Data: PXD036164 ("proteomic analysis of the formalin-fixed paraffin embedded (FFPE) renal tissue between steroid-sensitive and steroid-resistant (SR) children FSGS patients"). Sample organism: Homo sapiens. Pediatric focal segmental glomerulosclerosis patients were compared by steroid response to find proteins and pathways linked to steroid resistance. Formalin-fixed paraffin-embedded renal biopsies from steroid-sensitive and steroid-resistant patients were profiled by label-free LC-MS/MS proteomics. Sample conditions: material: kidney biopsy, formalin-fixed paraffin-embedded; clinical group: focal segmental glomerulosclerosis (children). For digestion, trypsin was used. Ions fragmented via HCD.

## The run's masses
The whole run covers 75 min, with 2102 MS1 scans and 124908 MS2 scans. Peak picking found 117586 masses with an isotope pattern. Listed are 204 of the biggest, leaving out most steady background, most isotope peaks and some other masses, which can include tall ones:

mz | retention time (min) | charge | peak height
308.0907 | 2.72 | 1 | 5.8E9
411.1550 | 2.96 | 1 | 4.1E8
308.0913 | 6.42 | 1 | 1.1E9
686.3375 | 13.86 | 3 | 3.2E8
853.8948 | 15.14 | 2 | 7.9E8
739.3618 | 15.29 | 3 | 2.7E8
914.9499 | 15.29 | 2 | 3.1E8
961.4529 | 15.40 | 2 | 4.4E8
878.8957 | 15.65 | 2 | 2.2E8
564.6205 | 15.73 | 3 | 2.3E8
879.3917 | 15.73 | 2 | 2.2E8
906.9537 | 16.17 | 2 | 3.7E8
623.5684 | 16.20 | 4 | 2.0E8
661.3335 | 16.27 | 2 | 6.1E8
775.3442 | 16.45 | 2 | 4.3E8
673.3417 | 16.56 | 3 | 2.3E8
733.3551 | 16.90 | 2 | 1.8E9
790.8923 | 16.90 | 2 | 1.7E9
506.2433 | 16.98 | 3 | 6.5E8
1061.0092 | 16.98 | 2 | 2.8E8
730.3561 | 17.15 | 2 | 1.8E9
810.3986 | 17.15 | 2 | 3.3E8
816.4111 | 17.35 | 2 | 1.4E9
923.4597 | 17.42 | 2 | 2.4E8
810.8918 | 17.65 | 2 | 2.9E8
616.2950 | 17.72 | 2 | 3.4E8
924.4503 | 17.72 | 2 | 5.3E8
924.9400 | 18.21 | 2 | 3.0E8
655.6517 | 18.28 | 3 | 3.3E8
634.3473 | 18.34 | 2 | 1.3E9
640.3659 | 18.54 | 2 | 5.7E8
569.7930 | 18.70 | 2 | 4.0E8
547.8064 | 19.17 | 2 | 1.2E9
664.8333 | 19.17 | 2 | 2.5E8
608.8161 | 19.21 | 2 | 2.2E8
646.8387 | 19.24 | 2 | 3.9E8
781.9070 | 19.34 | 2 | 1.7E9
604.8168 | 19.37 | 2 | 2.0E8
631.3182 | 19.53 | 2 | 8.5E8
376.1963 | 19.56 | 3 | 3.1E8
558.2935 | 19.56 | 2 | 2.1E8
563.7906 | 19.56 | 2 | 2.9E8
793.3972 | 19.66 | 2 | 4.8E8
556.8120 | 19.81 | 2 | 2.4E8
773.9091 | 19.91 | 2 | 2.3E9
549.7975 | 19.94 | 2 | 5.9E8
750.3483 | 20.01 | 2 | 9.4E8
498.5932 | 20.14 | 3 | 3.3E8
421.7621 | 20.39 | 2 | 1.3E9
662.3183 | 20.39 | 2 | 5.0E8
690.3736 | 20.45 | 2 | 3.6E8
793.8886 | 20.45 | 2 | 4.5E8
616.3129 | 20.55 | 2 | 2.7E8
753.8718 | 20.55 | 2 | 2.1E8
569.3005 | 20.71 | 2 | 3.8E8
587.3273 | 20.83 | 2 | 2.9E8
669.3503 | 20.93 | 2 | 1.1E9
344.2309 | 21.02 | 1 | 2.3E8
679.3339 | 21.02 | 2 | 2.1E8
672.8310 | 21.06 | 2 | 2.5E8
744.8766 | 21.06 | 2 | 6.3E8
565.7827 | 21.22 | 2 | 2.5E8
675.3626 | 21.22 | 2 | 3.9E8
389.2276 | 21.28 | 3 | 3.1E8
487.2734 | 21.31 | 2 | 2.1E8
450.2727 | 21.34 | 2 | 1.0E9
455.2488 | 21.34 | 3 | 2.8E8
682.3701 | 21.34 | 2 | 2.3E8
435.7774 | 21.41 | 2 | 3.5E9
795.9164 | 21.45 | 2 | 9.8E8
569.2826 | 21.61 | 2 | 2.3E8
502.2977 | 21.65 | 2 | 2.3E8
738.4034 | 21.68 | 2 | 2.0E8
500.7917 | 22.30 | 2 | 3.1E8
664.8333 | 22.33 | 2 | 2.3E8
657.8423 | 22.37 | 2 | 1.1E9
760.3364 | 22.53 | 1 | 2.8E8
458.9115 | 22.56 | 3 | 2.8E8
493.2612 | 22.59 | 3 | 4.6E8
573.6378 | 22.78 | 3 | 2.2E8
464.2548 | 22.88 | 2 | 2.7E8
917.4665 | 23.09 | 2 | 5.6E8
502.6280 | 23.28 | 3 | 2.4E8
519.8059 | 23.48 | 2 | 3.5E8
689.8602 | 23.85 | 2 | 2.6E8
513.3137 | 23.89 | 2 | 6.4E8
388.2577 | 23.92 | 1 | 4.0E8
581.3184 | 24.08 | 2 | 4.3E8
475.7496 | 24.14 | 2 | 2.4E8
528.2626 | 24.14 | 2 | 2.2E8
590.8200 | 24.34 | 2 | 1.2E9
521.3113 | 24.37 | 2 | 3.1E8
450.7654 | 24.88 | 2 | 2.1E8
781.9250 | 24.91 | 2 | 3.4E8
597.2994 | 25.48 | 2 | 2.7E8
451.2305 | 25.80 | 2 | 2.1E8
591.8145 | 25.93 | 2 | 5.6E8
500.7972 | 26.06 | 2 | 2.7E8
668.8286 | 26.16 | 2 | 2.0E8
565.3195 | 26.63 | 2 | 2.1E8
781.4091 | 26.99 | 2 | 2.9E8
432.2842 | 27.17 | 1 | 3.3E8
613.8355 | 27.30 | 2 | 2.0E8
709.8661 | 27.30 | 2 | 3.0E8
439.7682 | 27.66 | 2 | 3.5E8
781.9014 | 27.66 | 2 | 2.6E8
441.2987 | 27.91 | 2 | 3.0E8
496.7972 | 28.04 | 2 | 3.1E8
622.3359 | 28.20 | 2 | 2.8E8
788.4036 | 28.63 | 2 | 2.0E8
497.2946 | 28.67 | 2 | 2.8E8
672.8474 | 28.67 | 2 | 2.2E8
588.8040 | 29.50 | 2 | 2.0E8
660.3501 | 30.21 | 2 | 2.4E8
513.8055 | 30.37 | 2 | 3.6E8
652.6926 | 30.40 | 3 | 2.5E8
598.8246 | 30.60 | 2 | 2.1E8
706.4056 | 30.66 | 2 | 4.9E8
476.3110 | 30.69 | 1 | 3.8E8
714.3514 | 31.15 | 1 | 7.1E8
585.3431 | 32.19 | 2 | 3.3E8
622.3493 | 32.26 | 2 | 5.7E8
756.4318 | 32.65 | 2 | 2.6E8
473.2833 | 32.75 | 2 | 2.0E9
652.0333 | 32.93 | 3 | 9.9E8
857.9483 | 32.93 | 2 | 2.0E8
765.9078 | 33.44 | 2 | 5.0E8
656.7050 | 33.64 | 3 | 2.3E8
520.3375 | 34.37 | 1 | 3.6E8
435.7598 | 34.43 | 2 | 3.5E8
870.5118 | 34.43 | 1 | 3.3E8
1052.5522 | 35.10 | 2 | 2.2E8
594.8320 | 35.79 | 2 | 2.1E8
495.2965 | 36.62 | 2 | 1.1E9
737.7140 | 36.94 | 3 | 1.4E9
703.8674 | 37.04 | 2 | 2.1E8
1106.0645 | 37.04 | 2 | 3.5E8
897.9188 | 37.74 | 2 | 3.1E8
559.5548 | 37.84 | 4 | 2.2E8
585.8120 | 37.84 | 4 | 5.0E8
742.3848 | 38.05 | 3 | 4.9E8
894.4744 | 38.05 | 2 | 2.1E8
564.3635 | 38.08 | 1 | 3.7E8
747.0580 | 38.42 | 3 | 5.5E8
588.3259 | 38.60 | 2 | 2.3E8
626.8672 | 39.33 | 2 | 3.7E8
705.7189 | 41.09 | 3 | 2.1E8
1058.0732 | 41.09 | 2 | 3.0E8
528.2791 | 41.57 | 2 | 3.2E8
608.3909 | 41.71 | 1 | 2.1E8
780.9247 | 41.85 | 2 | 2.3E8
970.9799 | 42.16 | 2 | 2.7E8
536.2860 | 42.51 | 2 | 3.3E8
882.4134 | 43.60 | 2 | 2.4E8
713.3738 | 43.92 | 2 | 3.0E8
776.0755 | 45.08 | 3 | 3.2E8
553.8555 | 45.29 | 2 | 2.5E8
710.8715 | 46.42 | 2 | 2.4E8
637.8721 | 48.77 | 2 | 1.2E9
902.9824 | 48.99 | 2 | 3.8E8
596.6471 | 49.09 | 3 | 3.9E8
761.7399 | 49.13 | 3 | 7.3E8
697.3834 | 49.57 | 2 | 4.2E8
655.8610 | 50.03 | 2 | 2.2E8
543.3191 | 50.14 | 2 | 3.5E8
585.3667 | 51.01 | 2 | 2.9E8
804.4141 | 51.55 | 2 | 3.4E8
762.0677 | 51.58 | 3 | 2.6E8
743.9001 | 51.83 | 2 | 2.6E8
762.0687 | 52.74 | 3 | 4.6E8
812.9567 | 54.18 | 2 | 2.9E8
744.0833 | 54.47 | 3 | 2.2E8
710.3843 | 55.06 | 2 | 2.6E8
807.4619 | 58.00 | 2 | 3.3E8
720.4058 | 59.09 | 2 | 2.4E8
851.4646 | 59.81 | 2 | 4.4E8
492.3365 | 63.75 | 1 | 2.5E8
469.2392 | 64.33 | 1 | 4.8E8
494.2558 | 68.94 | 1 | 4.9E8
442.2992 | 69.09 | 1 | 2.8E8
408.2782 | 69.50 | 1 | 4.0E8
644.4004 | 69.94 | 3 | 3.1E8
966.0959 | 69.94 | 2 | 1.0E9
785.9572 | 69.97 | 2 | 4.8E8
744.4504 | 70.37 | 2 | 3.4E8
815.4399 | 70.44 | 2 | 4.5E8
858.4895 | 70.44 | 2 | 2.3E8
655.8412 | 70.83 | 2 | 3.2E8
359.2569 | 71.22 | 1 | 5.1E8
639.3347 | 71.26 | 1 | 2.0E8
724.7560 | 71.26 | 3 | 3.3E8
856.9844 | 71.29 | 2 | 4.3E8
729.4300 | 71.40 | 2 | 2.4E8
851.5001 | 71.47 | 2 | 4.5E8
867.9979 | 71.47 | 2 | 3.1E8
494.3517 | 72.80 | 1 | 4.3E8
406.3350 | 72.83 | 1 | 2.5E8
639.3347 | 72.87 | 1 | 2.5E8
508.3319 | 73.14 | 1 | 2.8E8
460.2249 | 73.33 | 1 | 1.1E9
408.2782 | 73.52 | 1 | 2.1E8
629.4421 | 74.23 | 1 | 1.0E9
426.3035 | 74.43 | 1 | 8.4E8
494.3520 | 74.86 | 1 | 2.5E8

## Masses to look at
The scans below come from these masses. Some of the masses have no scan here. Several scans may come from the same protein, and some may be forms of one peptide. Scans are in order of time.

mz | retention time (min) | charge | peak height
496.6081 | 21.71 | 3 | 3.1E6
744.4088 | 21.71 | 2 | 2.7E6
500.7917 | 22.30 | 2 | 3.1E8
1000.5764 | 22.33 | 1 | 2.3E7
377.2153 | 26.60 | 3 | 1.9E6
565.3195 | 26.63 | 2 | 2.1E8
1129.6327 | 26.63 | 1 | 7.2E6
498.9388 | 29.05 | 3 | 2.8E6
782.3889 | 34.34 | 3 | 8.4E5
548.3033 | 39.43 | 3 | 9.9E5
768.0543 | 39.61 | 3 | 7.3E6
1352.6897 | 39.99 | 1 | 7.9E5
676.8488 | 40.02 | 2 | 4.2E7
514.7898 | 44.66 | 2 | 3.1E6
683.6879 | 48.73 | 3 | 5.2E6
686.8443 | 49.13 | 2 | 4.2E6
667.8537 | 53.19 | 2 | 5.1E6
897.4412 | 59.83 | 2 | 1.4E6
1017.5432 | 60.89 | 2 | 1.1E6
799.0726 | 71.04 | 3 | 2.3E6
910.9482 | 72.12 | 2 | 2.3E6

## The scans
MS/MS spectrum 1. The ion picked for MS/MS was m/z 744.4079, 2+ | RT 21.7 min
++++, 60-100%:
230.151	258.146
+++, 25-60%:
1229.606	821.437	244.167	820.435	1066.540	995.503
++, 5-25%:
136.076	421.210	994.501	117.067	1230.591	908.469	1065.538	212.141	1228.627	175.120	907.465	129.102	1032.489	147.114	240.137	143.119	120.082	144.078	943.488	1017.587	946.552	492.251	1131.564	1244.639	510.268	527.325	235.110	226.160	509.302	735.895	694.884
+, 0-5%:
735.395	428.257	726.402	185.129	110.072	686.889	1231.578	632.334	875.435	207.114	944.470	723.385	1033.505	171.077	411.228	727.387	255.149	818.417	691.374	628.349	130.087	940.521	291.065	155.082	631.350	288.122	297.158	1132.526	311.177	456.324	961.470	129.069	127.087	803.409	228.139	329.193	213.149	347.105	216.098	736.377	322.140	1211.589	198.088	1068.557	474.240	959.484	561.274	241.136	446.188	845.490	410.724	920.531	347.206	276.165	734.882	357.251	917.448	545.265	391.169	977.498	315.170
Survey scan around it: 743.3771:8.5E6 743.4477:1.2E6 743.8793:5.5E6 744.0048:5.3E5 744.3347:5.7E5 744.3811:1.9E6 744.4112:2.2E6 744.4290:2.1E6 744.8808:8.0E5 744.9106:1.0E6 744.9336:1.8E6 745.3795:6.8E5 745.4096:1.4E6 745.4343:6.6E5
Labelled peaks: none made
Peptide call: not identified

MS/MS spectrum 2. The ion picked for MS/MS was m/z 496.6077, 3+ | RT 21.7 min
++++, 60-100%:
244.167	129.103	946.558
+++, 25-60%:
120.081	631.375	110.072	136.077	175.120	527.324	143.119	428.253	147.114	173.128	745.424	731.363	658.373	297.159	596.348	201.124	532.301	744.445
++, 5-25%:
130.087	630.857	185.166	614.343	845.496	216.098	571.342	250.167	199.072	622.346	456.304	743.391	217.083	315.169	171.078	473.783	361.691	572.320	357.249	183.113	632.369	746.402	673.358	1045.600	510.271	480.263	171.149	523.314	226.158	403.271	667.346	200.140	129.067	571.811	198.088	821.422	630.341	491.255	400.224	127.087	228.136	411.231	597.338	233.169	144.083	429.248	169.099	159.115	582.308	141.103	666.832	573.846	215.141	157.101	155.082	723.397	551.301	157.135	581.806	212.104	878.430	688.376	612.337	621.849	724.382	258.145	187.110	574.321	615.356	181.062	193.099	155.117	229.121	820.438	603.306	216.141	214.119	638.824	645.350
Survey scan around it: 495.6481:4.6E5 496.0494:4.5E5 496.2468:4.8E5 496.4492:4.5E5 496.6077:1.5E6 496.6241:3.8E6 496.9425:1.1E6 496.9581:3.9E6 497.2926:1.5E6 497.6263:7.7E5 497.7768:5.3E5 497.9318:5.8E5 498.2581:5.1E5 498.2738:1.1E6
Labelled peaks: y1-H2O+ 129.10, y1-NH3+ 130.09, y1+ 147.11, y2-H2O+ 226.16, y2+ 244.17, b3-H2O+ 297.16, b3+ 315.17, y3+ 357.25, b4-NH3+ 411.23, b4+ 428.25, b5+ 527.32, y5+ 571.34, b6-H2O+ 596.35, b6-NH3+ 597.34, b6+ 614.34, y6+ 658.37, b7+ 743.39, y7+ 745.42
Peptide call: DGK[+14.0157]LVSESSDVLPK (70%) / D[+14.0157]GKLVSESSDVLPK (20%)
From: Keratin, type II cytoskeletal 8 (KRT8, P05787) (or a close relative)

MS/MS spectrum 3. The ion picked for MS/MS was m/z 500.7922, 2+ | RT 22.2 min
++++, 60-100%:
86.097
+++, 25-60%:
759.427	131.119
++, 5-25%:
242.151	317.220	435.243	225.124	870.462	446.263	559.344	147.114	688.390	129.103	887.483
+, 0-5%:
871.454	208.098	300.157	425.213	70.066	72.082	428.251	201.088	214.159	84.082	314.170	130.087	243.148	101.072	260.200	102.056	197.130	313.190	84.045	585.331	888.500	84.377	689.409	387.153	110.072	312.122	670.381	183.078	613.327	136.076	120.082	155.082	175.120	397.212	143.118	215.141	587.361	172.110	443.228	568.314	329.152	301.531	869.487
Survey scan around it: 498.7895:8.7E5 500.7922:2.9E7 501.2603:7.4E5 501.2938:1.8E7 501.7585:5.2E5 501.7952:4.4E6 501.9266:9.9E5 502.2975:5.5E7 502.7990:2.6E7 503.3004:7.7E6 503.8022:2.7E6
Labelled peaks: Imm-E-H2O 84.05, Imm-K-NH3 84.08, Imm-L/I 86.10, Imm-Q 101.07, Imm-E 102.06, y1-H2O+ 129.10, y1-NH3+ 130.09, y1+ 147.11, internal-AE-H2O 183.08, internal-AE 201.09, a2+ 214.16, b2-NH3+ 225.12, b2+ 242.15, y2+ 260.20, internal-IEG 300.16, b3+ 313.19, internal-AEI 314.17, y3+ 317.22, y4-H2O+ 428.25, y8-H2O++ 435.24, y4+ 446.26, y5+ 559.34, y6-H2O+ 670.38, y6+ 688.39, y7+ 759.43, y8-H2O+ 869.49, y8-NH3+ 870.46, y8+ 887.48
Peptide call: LQAEIEGLK (99%)
From: Keratin, type II cytoskeletal 8 (KRT8, P05787) (or a close relative)

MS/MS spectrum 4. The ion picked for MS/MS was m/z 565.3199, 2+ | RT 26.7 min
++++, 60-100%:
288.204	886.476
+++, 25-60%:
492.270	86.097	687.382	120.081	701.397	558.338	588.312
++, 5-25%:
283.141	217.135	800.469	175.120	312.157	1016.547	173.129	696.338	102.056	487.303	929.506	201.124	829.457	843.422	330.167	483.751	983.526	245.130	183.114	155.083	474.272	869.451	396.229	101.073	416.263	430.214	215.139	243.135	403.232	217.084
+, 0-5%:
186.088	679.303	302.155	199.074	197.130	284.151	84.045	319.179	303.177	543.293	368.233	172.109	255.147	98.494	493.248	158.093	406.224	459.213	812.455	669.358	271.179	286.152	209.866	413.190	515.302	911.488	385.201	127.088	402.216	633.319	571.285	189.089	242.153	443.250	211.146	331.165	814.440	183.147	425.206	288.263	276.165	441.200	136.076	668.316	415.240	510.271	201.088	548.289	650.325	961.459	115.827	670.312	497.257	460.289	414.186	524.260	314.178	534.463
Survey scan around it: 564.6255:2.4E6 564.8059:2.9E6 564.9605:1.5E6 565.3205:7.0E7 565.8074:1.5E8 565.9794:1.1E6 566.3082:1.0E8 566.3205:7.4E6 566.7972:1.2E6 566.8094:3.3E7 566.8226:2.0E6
Labelled peaks: Imm-E-H2O 84.05, Imm-L/I 86.10, Imm-Q 101.07, Imm-E 102.06, y1-NH3+ 158.09, a2+ 173.13, y1+ 175.12, b2-H2O+ 183.11, b2+ 201.12, y2-NH3+ 286.15, y2+ 303.18, b3-H2O+ 312.16, b3+ 330.17, y3+ 416.26, b4+ 443.25, internal-SELE 459.21, y4+ 487.30, y5+ 558.34, y6-H2O+ 669.36, y6+ 687.38, y7+ 800.47, y8-H2O+ 911.49, y8+ 929.51, y9+ 1016.55
Peptide call: LSELEAALQR (99%)
From: Keratin, type II cytoskeletal 8 (KRT8, P05787) (or a close relative)
Looks chimeric with: FPGQLNADLR, charge 2, m/z 565.81; its peaks: b2+ 245.13, y2+ 288.20, y3+ 403.23, y4+ 474.27, b5+ 543.29, y5+ 588.31, y6+ 701.40, y7+ 829.46, y8+ 886.48, y9+ 983.53

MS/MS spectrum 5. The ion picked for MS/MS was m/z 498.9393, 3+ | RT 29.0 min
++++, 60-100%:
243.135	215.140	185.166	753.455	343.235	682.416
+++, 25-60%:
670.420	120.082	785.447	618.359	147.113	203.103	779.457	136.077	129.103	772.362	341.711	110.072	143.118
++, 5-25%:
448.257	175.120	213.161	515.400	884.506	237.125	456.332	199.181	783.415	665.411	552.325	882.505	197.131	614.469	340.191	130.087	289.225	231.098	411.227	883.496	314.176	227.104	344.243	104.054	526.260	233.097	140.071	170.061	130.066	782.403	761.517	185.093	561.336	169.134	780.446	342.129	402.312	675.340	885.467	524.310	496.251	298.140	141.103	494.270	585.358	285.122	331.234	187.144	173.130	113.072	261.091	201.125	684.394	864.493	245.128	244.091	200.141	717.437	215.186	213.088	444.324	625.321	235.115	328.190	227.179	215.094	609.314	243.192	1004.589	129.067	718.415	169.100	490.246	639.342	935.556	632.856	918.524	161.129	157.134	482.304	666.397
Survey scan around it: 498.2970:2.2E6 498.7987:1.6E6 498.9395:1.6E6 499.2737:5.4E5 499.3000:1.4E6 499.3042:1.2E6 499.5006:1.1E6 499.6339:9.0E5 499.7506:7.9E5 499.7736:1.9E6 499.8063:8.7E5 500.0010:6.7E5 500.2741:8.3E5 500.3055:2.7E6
Labelled peaks: Imm-M 104.05, Imm-F 120.08, y1-H2O+ 129.10, y1-NH3+ 130.09, y1+ 147.11, a2+ 203.10, b2-H2O+ 213.09, b2+ 231.10, y2+ 289.23, y3+ 402.31, y4+ 515.40, y5+ 614.47, y10++ 632.86, y6+ 761.52
Peptide call: TEMENEFVLIK[+14.0157]K (40%)
From: Keratin, type II cytoskeletal 8 (KRT8, P05787) (or a close relative), if the peptide is right

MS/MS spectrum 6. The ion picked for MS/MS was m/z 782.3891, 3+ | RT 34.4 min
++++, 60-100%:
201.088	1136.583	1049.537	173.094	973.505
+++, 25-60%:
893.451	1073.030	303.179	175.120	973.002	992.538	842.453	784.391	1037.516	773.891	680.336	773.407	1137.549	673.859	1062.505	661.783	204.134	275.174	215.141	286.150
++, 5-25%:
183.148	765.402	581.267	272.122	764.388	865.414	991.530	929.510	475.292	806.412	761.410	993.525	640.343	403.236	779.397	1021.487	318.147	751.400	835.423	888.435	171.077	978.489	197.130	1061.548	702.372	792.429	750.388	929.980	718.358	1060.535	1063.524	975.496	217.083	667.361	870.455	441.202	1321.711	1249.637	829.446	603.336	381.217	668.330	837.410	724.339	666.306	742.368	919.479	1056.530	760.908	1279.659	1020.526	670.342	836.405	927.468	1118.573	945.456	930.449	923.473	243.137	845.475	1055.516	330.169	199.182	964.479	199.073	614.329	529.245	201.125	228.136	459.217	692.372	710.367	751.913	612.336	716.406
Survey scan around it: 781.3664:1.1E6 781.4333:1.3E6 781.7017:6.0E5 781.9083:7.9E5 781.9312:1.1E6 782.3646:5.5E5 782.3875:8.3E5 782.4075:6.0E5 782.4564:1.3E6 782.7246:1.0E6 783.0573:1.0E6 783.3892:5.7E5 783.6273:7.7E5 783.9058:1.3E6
Labelled peaks: a2+ 173.09, b2+ 201.09, y2+ 204.13, b3+ 272.12, y3+ 275.17, y5+ 475.29, y6+ 603.34, y8+ 845.48, y16-NH3++ 964.48, y16++ 973.00, y16++ isotope 973.51, y17++ 1037.52, b18-H2O++ 1062.51, y18++ 1073.03, y19++ 1137.55
Peptide call: AEAESM[+57.0215]YQIKYEELQSLAGK (20%) / AEAESMYQIKYE[+57.0215]ELQSLAGK (10%) / AEAESMYQIK[+57.0215]YEELQSLAGK (10%)
From: Keratin, type II cytoskeletal 8 (KRT8, P05787) (or a close relative), if the peptide is right

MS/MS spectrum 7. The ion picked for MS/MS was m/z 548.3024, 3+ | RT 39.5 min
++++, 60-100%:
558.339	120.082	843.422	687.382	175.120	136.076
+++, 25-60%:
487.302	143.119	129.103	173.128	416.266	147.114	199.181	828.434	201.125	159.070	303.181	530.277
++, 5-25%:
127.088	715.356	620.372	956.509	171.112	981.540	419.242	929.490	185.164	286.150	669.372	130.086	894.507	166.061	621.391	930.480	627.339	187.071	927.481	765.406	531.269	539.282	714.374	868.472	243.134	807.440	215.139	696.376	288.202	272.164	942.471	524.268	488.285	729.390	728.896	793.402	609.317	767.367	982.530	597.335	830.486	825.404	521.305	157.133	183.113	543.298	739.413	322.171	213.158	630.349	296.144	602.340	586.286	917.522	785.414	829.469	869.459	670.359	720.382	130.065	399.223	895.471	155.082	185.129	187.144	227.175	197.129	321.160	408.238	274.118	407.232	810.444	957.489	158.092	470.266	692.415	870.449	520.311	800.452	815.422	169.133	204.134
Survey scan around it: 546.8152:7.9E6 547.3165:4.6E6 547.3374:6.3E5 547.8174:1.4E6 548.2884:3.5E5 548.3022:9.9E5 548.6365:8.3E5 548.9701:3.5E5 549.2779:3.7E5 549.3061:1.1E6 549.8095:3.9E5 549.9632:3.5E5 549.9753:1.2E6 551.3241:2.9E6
Compared with scan 4, the neutral mass is about 513.26 Da heavier. The peaks in common include scan 4's y1+, y2+, y3+, y4+, y5+, y6+, y7+ and y8+. Moved by the same mass: that scan's b2+ to 714.37 (b7+ here), b3+ to 843.42 (b8+ here), b4+ to 956.51 (b9+ here).
Labelled peaks: y1-NH3+ 158.09, y1+ 175.12, b2+ 187.07, y2-NH3+ 286.15, y2+ 303.18, y3+ 416.27, y4-NH3+ 470.27, y4+ 487.30, y5+ 558.34, b6+ 627.34, y6-H2O+ 669.37, y6-NH3+ 670.36, y6+ 687.38, b7-H2O+ 696.38, b7+ 714.37, y13-NH3++ 720.38, y13++ 728.90, y7+ 800.45, a8+ 815.42, b8-H2O+ 825.40, b8+ 843.42, y8+ 929.49, b9+ 956.51
Peptide call: DANAK[+14.0157]LSELEAALQR (80%)
From: Keratin, type II cytoskeletal 8 (KRT8, P05787) (or a close relative), if the peptide is right

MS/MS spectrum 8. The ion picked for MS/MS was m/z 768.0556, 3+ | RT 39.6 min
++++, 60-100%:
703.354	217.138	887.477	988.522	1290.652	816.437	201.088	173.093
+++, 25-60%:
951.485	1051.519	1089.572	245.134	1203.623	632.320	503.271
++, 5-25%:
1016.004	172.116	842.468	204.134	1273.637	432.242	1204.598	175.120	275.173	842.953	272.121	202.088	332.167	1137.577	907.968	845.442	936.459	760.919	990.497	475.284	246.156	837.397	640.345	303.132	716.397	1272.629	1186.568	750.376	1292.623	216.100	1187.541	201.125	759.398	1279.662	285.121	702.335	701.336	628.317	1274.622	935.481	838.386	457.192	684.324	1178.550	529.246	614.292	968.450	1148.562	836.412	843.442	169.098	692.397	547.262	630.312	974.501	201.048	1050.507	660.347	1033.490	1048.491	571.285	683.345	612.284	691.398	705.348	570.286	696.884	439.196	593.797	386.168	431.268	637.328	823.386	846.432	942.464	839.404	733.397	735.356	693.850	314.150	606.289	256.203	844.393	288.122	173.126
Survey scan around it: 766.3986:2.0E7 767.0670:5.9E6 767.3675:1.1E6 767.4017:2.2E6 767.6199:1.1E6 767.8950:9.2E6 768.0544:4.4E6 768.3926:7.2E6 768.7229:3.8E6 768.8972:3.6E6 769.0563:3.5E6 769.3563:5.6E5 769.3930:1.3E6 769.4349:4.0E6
Labelled peaks: a2+ 173.09, b2+ 201.09, y2+ 204.13, b3+ 272.12, y3+ 275.17, y5+ 475.28, y11++ 640.35, y12++ 696.88, y13++ 760.92, y15++ 907.97, y16-H2O++ 942.46, y16++ 951.49, y9+ 974.50, y17++ 1016.00, y18++ 1051.52, y10+ 1137.58
Peptide call: AEAESMYQIK[+14.0157]YEELQSLAGK (80%)
From: Keratin, type II cytoskeletal 8 (KRT8, P05787) (or a close relative), if the peptide is right

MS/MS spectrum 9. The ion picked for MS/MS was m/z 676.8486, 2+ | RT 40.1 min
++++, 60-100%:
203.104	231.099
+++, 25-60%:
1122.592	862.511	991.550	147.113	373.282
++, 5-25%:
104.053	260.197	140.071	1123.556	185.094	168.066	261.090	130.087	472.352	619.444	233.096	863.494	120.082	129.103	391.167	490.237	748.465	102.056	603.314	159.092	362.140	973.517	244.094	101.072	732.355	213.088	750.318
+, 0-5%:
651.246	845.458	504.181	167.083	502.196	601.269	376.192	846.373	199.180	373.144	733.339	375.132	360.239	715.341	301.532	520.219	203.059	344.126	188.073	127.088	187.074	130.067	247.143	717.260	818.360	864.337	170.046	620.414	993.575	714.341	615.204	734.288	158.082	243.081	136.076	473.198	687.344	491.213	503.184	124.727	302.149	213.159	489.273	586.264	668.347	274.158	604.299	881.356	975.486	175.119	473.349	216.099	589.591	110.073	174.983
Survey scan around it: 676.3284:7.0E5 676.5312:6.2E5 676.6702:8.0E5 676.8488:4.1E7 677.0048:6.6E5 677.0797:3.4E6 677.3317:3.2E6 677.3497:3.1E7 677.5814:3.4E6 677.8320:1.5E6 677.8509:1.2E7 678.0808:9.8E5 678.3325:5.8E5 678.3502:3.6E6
Labelled peaks: Imm-E 102.06, Imm-M 104.05, Imm-F 120.08, y1-H2O+ 129.10, y1-NH3+ 130.09, y1+ 147.11, a2+ 203.10, b2-H2O+ 213.09, internal-VL 213.16, internal-EN-CO 216.10, b2+ 231.10, internal-EM-CO 233.10, internal-EM-H2O 243.08, internal-EN 244.09, internal-FV 247.14, y2+ 260.20, internal-EM 261.09, b3-H2O+ 344.13, b3+ 362.14, y3+ 373.28, internal-MEN 375.13, y4+ 472.35, internal-EFVL 489.27, internal-EMEN 504.18, y6+ 748.47, y7+ 862.51, y8+ 991.55, y9+ 1122.59
Peptide call: TEMENEFVLIK (99%)
From: Keratin, type II cytoskeletal 8 (KRT8, P05787) (or a close relative)

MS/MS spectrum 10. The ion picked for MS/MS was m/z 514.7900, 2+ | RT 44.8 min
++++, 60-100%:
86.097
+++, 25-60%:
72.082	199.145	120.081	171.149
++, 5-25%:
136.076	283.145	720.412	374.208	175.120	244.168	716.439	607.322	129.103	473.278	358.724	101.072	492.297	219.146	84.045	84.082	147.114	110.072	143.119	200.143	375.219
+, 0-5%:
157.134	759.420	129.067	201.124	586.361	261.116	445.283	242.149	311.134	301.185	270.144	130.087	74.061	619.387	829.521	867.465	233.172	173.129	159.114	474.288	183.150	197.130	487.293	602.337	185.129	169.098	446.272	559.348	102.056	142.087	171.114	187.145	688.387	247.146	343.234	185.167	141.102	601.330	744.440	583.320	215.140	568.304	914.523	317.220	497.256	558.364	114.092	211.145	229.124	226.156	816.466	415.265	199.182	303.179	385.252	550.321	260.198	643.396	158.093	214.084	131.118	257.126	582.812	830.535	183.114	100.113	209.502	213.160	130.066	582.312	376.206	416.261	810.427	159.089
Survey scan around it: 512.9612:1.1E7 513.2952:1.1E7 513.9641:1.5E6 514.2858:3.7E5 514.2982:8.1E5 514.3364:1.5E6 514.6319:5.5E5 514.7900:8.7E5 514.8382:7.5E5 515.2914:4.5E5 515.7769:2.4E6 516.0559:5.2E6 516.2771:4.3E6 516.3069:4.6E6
Against scan 3, the neutral mass is about 28.00 Da heavier. Recurring here: that scan's y1+, y2+, y3+, y5+, y6+ and y7+. Moved by the same mass: scan 3's b2+ to 270.14.
Labelled peaks: Imm-E-H2O 84.05, Imm-K-NH3 84.08, Imm-L/I 86.10, Imm-Q 101.07, Imm-E 102.06, a1+ 114.09, y1-H2O+ 129.10, y1-NH3+ 130.09, b1+ 142.09, y1+ 147.11, a2+ 242.15, y2+ 260.20, b2+ 270.14, y3+ 317.22, y5+ 559.35, y6+ 688.39, y7+ 759.42
Peptide call: [+27.9949]-LQAEIEGLK (75%)
From: Keratin, type II cytoskeletal 8 (KRT8, P05787) (or a close relative), if the peptide is right

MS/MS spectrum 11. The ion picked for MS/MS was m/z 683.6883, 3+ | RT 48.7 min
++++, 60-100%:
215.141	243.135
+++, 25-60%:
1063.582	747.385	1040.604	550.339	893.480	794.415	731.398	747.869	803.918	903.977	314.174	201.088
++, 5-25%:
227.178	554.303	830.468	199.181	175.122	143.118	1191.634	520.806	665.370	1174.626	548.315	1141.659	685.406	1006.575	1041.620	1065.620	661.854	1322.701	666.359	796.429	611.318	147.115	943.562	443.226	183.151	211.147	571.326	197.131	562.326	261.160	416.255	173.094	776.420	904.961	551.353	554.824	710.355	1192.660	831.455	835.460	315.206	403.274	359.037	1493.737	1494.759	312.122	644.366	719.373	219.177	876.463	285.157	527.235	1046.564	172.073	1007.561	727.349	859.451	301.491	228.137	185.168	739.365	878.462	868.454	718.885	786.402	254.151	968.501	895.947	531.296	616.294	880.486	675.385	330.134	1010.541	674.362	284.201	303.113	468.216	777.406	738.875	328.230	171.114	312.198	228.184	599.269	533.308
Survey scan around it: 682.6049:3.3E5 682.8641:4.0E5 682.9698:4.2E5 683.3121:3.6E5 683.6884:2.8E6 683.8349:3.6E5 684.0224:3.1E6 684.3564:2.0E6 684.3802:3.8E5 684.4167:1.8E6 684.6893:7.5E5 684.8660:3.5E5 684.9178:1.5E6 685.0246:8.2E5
Labelled peaks: internal-LG-CO 143.12, y1+ 147.12, internal-LG 171.11, internal-GN 172.07, internal-EA-CO 173.09, internal-EA 201.09, a2+ 215.14, b2+ 243.14, y2+ 261.16, internal-LGN 285.16, internal-GNM 303.11, internal-EAE-H2O 312.12, b3+ 314.17, internal-EAE 330.13, y3+ 403.27, b4+ 443.23, y4-NH3+ 533.31, y4+ 550.34, y11++ 661.85, y5+ 665.37, y12-NH3++ 710.36, y12++ 718.89, b7+ 727.35, y13-NH3++ 738.88, y13++ 747.39, y6+ 794.42, y14++ 803.92, y15-H2O++ 859.45, y15++ 868.45, y7-NH3+ 876.46, y7+ 893.48, y16++ 903.98, y17++ 968.50, y8+ 1006.58, y9-NH3+ 1046.56, y9+ 1063.58, y10-NH3+ 1174.63, y10+ 1191.63, y11+ 1322.70, y13+ 1493.74
Peptide call: LEAELGNMQGLVEDFK[+14.0157]NK (90%)
From: Keratin, type II cytoskeletal 8 (KRT8, P05787) (or a close relative)

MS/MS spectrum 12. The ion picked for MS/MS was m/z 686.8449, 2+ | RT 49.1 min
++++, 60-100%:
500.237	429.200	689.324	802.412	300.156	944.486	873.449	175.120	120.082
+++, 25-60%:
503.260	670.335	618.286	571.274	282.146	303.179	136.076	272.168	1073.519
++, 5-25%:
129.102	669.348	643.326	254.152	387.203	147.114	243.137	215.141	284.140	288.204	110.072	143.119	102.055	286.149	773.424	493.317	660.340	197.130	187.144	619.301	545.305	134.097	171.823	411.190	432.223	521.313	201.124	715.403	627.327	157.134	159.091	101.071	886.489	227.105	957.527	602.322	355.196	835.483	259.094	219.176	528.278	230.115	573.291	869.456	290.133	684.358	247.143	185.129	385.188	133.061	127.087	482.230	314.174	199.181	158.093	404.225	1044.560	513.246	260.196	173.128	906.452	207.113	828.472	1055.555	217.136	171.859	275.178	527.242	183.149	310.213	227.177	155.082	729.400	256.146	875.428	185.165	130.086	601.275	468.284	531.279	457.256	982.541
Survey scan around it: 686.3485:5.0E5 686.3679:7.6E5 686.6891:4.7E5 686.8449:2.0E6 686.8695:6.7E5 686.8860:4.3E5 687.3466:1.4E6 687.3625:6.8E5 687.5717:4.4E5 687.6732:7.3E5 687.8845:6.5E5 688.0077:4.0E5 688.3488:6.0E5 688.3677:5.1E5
Labelled peaks: Imm-Q 101.07, Imm-E 102.06, internal-AI-CO 157.13, y1-NH3+ 158.09, internal-SL-CO 173.13, y1+ 175.12, internal-AI 185.13, internal-SL 201.12, internal-LE-CO 215.14, internal-LE 243.14, b3-H2O+ 282.15, y2-NH3+ 286.15, b3+ 300.16, y2+ 303.18, internal-LEA 314.17, b4-H2O+ 411.19, b4+ 429.20, y3+ 432.22, b5-H2O+ 482.23, b5+ 500.24, y4+ 503.26, b6+ 571.27, y5+ 618.29, b7+ 684.36, y6+ 689.32, y7+ 802.41, y8+ 873.45, y9+ 944.49, y10+ 1073.52
Peptide call: [+27.9949]-ASLEAAIADAEQR (90%)
From: Keratin, type II cytoskeletal 8 (KRT8, P05787) (or a close relative)

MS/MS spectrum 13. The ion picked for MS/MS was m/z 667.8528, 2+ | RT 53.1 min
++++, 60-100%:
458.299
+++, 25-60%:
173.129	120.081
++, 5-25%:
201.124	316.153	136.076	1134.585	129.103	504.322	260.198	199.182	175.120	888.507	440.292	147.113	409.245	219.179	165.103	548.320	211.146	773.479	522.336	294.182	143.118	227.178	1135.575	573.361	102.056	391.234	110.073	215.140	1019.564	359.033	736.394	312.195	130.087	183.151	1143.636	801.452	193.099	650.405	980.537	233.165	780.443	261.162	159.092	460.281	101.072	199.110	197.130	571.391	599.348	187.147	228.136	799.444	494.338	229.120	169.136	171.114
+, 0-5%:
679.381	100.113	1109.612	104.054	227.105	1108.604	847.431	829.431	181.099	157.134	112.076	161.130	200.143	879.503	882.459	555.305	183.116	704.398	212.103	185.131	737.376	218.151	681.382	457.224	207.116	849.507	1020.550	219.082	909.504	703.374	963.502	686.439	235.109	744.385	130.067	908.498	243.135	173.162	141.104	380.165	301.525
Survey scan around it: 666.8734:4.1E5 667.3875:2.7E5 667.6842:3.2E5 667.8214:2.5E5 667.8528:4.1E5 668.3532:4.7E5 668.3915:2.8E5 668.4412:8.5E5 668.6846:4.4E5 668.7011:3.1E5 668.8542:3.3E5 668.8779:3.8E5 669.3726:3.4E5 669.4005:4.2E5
Labelled peaks: Imm-M 104.05, y1-H2O+ 129.10, y1-NH3+ 130.09, y1+ 147.11, a2+ 173.13, b2-H2O+ 183.12, b2+ 201.12, b3+ 316.15, y4+ 460.28, y5+ 573.36, y6+ 686.44, y7+ 773.48, y8+ 888.51, y9+ 1019.56, y10+ 1134.59
Peptide call: SLDMDSIIAE[+14.0157]VK (30%)
From: Keratin, type II cytoskeletal 8 (KRT8, P05787) (or a close relative), if the peptide is right

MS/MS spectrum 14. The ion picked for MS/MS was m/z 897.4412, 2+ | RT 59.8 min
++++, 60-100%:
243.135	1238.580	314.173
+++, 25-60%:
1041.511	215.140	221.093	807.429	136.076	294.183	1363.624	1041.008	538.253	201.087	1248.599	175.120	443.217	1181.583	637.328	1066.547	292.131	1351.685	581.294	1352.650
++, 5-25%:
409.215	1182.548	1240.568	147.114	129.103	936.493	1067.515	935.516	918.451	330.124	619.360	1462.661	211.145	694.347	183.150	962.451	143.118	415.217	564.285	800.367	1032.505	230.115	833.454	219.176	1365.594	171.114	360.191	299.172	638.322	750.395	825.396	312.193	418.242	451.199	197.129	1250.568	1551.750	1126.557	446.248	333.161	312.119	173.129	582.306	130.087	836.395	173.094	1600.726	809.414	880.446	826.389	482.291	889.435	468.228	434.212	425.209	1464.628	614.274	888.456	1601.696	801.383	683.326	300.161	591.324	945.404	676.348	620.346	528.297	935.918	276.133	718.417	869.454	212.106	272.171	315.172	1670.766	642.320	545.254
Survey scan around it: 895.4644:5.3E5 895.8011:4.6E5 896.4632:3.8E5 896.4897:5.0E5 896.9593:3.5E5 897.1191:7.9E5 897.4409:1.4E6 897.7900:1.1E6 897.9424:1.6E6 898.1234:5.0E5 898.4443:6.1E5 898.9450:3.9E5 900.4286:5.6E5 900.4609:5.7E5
Against scan 11, the neutral mass is about 255.18 Da lighter. The peaks in common include that scan's b2+, b3+, b4+ and y1+. Moved by the same mass: that scan's y13+ to 1238.58 (y11+ here).
Labelled peaks: y1-H2O+ 129.10, y1-NH3+ 130.09, y1+ 147.11, a2+ 215.14, b2+ 243.14, y2+ 294.18, internal-QGL 299.17, b3+ 314.17, y3+ 409.22, b4-H2O+ 425.21, b4+ 443.22, y4+ 538.25, y5+ 637.33, y7+ 807.43, y11+ 1238.58, y14+ 1551.75
Peptide call: LEAELGN[+0.9840]MQGLVEDFK (70%) / LEAELGNMQ[+0.9840]GLVEDFK (25%)
From: Keratin, type II cytoskeletal 8 (KRT8, P05787) (or a close relative)

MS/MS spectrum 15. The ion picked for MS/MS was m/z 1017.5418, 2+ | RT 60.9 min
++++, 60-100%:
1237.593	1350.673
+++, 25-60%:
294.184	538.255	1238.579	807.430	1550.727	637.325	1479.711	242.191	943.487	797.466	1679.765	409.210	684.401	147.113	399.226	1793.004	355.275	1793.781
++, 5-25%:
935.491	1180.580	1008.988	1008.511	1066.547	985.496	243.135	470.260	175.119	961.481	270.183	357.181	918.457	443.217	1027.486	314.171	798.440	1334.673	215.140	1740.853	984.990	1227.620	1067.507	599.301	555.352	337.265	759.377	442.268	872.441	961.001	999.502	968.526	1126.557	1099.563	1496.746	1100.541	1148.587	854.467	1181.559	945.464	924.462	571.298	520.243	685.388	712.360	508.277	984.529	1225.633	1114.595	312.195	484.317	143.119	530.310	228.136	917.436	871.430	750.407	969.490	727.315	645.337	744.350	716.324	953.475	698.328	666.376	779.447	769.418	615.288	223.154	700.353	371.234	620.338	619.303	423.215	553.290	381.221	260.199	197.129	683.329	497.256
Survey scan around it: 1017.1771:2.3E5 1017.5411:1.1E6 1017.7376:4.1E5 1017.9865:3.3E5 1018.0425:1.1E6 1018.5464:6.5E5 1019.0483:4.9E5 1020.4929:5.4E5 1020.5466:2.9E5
Labelled peaks: y1+ 147.11, internal-LE-CO 215.14, b2+ 242.19, internal-LE 243.14, internal-GLV 270.18, y2+ 294.18, internal-LEA 314.17, b3-H2O+ 337.27, b3+ 355.28, internal-KLE 371.23, internal-GLVE 399.23, y3+ 409.21, internal-KLEA 442.27, internal-LEAE 443.22, b4+ 484.32, y4-H2O+ 520.24, y4+ 538.26, b5+ 555.35, y11++ 619.30, y5+ 637.33, b6-H2O+ 666.38, b6+ 684.40, y6+ 750.41, b7+ 797.47, y7+ 807.43, y8-NH3+ 918.46, y8+ 935.49, y17++ 961.00, b9+ 968.53, prec-H2O++ 1008.51, b10+ 1099.56, y10+ 1180.58, b11+ 1227.62, y11+ 1237.59, y12+ 1350.67, y13+ 1479.71, y14+ 1550.73, y15+ 1679.77, b16+ 1740.85
Peptide call: LKLEAELGNMQGLVEDFK (99%)
From: Keratin, type II cytoskeletal 8 (KRT8, P05787) (or a close relative)

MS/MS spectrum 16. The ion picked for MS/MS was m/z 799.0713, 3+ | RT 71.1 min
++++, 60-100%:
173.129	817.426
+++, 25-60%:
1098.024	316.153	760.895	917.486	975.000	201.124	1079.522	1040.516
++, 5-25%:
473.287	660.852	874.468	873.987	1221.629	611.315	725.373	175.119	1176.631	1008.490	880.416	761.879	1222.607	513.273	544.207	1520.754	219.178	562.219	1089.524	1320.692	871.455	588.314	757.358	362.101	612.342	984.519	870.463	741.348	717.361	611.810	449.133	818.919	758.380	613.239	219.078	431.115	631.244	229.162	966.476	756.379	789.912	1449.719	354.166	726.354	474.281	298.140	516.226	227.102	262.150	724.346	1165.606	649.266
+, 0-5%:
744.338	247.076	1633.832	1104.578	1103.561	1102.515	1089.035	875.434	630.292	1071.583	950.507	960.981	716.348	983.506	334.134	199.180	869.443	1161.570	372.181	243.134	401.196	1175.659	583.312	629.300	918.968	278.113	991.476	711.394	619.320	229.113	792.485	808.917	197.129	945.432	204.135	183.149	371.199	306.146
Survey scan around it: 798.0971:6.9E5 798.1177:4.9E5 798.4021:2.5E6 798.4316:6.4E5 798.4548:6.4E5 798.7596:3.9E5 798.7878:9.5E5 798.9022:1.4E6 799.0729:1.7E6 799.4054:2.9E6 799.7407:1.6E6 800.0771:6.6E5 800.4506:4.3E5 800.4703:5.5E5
Labelled peaks: a2+ 173.13, y1+ 175.12, b2+ 201.12, internal-DM 247.08, b3-H2O+ 298.14, b3+ 316.15, internal-DMD 362.10, internal-DMDS 449.13, y4+ 473.29, b5-H2O+ 544.21, b5+ 562.22, y5+ 588.31, y10++ 611.32, b6-H2O+ 631.24, y11++ 660.85, y6+ 717.36, y12++ 725.37, b7-H2O+ 744.34, b14++ 758.38, y13++ 760.90, y14-NH3++ 808.92, y14++ 817.43, y15++ 873.99, b8+ 875.43, y7+ 880.42, y16++ 917.49, y17-NH3++ 966.48, y17++ 975.00, y8+ 1008.49, y18++ 1040.52, y9+ 1079.52, y19-H2O++ 1089.04, y19-NH3++ 1089.52, y19++ 1098.02, b20-NH3++ 1102.52, y10+ 1221.63, y11+ 1320.69, y12+ 1449.72, y13+ 1520.75, y14+ 1633.83
Peptide call: SLDMDSIIAEVK[+14.0157]AQYEDIANR (90%)
From: Keratin, type II cytoskeletal 8 (KRT8, P05787) (or a close relative)

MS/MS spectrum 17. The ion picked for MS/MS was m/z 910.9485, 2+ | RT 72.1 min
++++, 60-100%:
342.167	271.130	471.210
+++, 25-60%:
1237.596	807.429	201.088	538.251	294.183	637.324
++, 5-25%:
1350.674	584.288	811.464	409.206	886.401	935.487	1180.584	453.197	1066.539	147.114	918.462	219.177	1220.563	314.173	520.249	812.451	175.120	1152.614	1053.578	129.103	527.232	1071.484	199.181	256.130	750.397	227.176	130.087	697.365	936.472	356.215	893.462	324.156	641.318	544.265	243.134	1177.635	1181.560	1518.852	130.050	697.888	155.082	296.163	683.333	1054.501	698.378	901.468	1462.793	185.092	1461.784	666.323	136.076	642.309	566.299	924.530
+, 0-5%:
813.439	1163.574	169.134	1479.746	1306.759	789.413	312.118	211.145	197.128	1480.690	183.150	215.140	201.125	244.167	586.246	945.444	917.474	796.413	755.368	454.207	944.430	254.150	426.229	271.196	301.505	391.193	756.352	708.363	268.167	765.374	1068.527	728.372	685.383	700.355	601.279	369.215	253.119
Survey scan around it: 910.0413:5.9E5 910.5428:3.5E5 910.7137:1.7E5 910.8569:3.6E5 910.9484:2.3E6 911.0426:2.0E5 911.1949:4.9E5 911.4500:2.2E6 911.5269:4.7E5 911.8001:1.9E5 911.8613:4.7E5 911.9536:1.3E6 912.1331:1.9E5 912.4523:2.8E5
Compared with scan 15, this peptide measures about 213.19 Da lighter. Shared peaks include scan 15's y3+, y4+, y5+, y7+, y8+, y10+, y11+ and y12+. Shifted by that mass: scan 15's b4+ to 271.13 (b2+ here), b5+ to 342.17 (b3+ here), b6+ to 471.21 (b4+ here), b7+ to 584.29 (b5+ here).
Labelled peaks: y1-H2O+ 129.10, y1-NH3+ 130.09, y1+ 147.11, internal-EA 201.09, a2+ 243.13, b2-H2O+ 253.12, b2+ 271.13, y2+ 294.18, a3+ 314.17, b3-H2O+ 324.16, b3+ 342.17, y3+ 409.21, b4-H2O+ 453.20, b4+ 471.21, y4-H2O+ 520.25, y4+ 538.25, b5+ 584.29, y5+ 637.32, b6+ 641.32, b7+ 755.37, y7-H2O+ 789.41, y7+ 807.43, b8+ 886.40, y8-H2O+ 917.47, y8-NH3+ 918.46, y8+ 935.49, y9+ 1066.54, b10+ 1071.48, y10+ 1180.58, y11-NH3+ 1220.56, y11+ 1237.60, y12+ 1350.67
Peptide call: [+27.9949]-LEAELGNMQGLVEDFK (85%)
From: Keratin, type II cytoskeletal 8 (KRT8, P05787) (or a close relative)

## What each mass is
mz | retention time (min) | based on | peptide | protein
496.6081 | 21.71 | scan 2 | DGK[+14.0157]LVSESSDVLPK (site uncertain) | KRT8 (or a close relative)
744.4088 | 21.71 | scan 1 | unknown | -
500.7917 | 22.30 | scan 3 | LQAEIEGLK | KRT8 (or a close relative)
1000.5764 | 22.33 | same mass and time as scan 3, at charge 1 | LQAEIEGLK | KRT8 (or a close relative)
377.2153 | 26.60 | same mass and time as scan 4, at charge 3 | LSELEAALQR | KRT8 (or a close relative)
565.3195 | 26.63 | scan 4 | LSELEAALQR | KRT8 (or a close relative)
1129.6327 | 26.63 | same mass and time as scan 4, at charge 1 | LSELEAALQR | KRT8 (or a close relative)
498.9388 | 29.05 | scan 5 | TEMENEFVLIK[+14.0157]K (only a guess) | KRT8 (or a close relative), if the peptide is right
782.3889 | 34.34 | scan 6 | AEAESM[+57.0215]YQIKYEELQSLAGK (only a guess) | KRT8 (or a close relative), if the peptide is right
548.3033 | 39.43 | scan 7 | DANAK[+14.0157]LSELEAALQR (uncertain) | KRT8 (or a close relative), if the peptide is right
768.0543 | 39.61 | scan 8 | AEAESMYQIK[+14.0157]YEELQSLAGK (uncertain) | KRT8 (or a close relative), if the peptide is right
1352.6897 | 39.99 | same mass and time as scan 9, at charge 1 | TEMENEFVLIK | KRT8 (or a close relative)
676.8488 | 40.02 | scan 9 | TEMENEFVLIK | KRT8 (or a close relative)
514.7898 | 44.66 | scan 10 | [+27.9949]-LQAEIEGLK (uncertain) | KRT8 (or a close relative), if the peptide is right
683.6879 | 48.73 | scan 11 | LEAELGNMQGLVEDFK[+14.0157]NK | KRT8 (or a close relative)
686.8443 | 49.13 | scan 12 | [+27.9949]-ASLEAAIADAEQR | KRT8 (or a close relative)
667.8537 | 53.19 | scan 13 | SLDMDSIIAE[+14.0157]VK (only a guess) | KRT8 (or a close relative), if the peptide is right
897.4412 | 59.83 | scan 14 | LEAELGN[+0.9840]MQGLVEDFK (site uncertain) | KRT8 (or a close relative)
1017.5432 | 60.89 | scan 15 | LKLEAELGNMQGLVEDFK | KRT8 (or a close relative)
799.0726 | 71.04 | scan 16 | SLDMDSIIAEVK[+14.0157]AQYEDIANR | KRT8 (or a close relative)
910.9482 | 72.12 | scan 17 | [+27.9949]-LEAELGNMQGLVEDFK | KRT8 (or a close relative)

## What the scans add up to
- Scans 2, 3, 4, 9, 11, 12, 14, 15, 16 and 17: 9 peptides of Keratin, type II cytoskeletal 8 (KRT8, P05787). These scans cover residues 159-178, 187-197, 253-273, 317-325, 329-341, 353-362 and 470-483 of its 483 residues. Scans 5, 6, 7, 8, 10 and 13 may belong here too.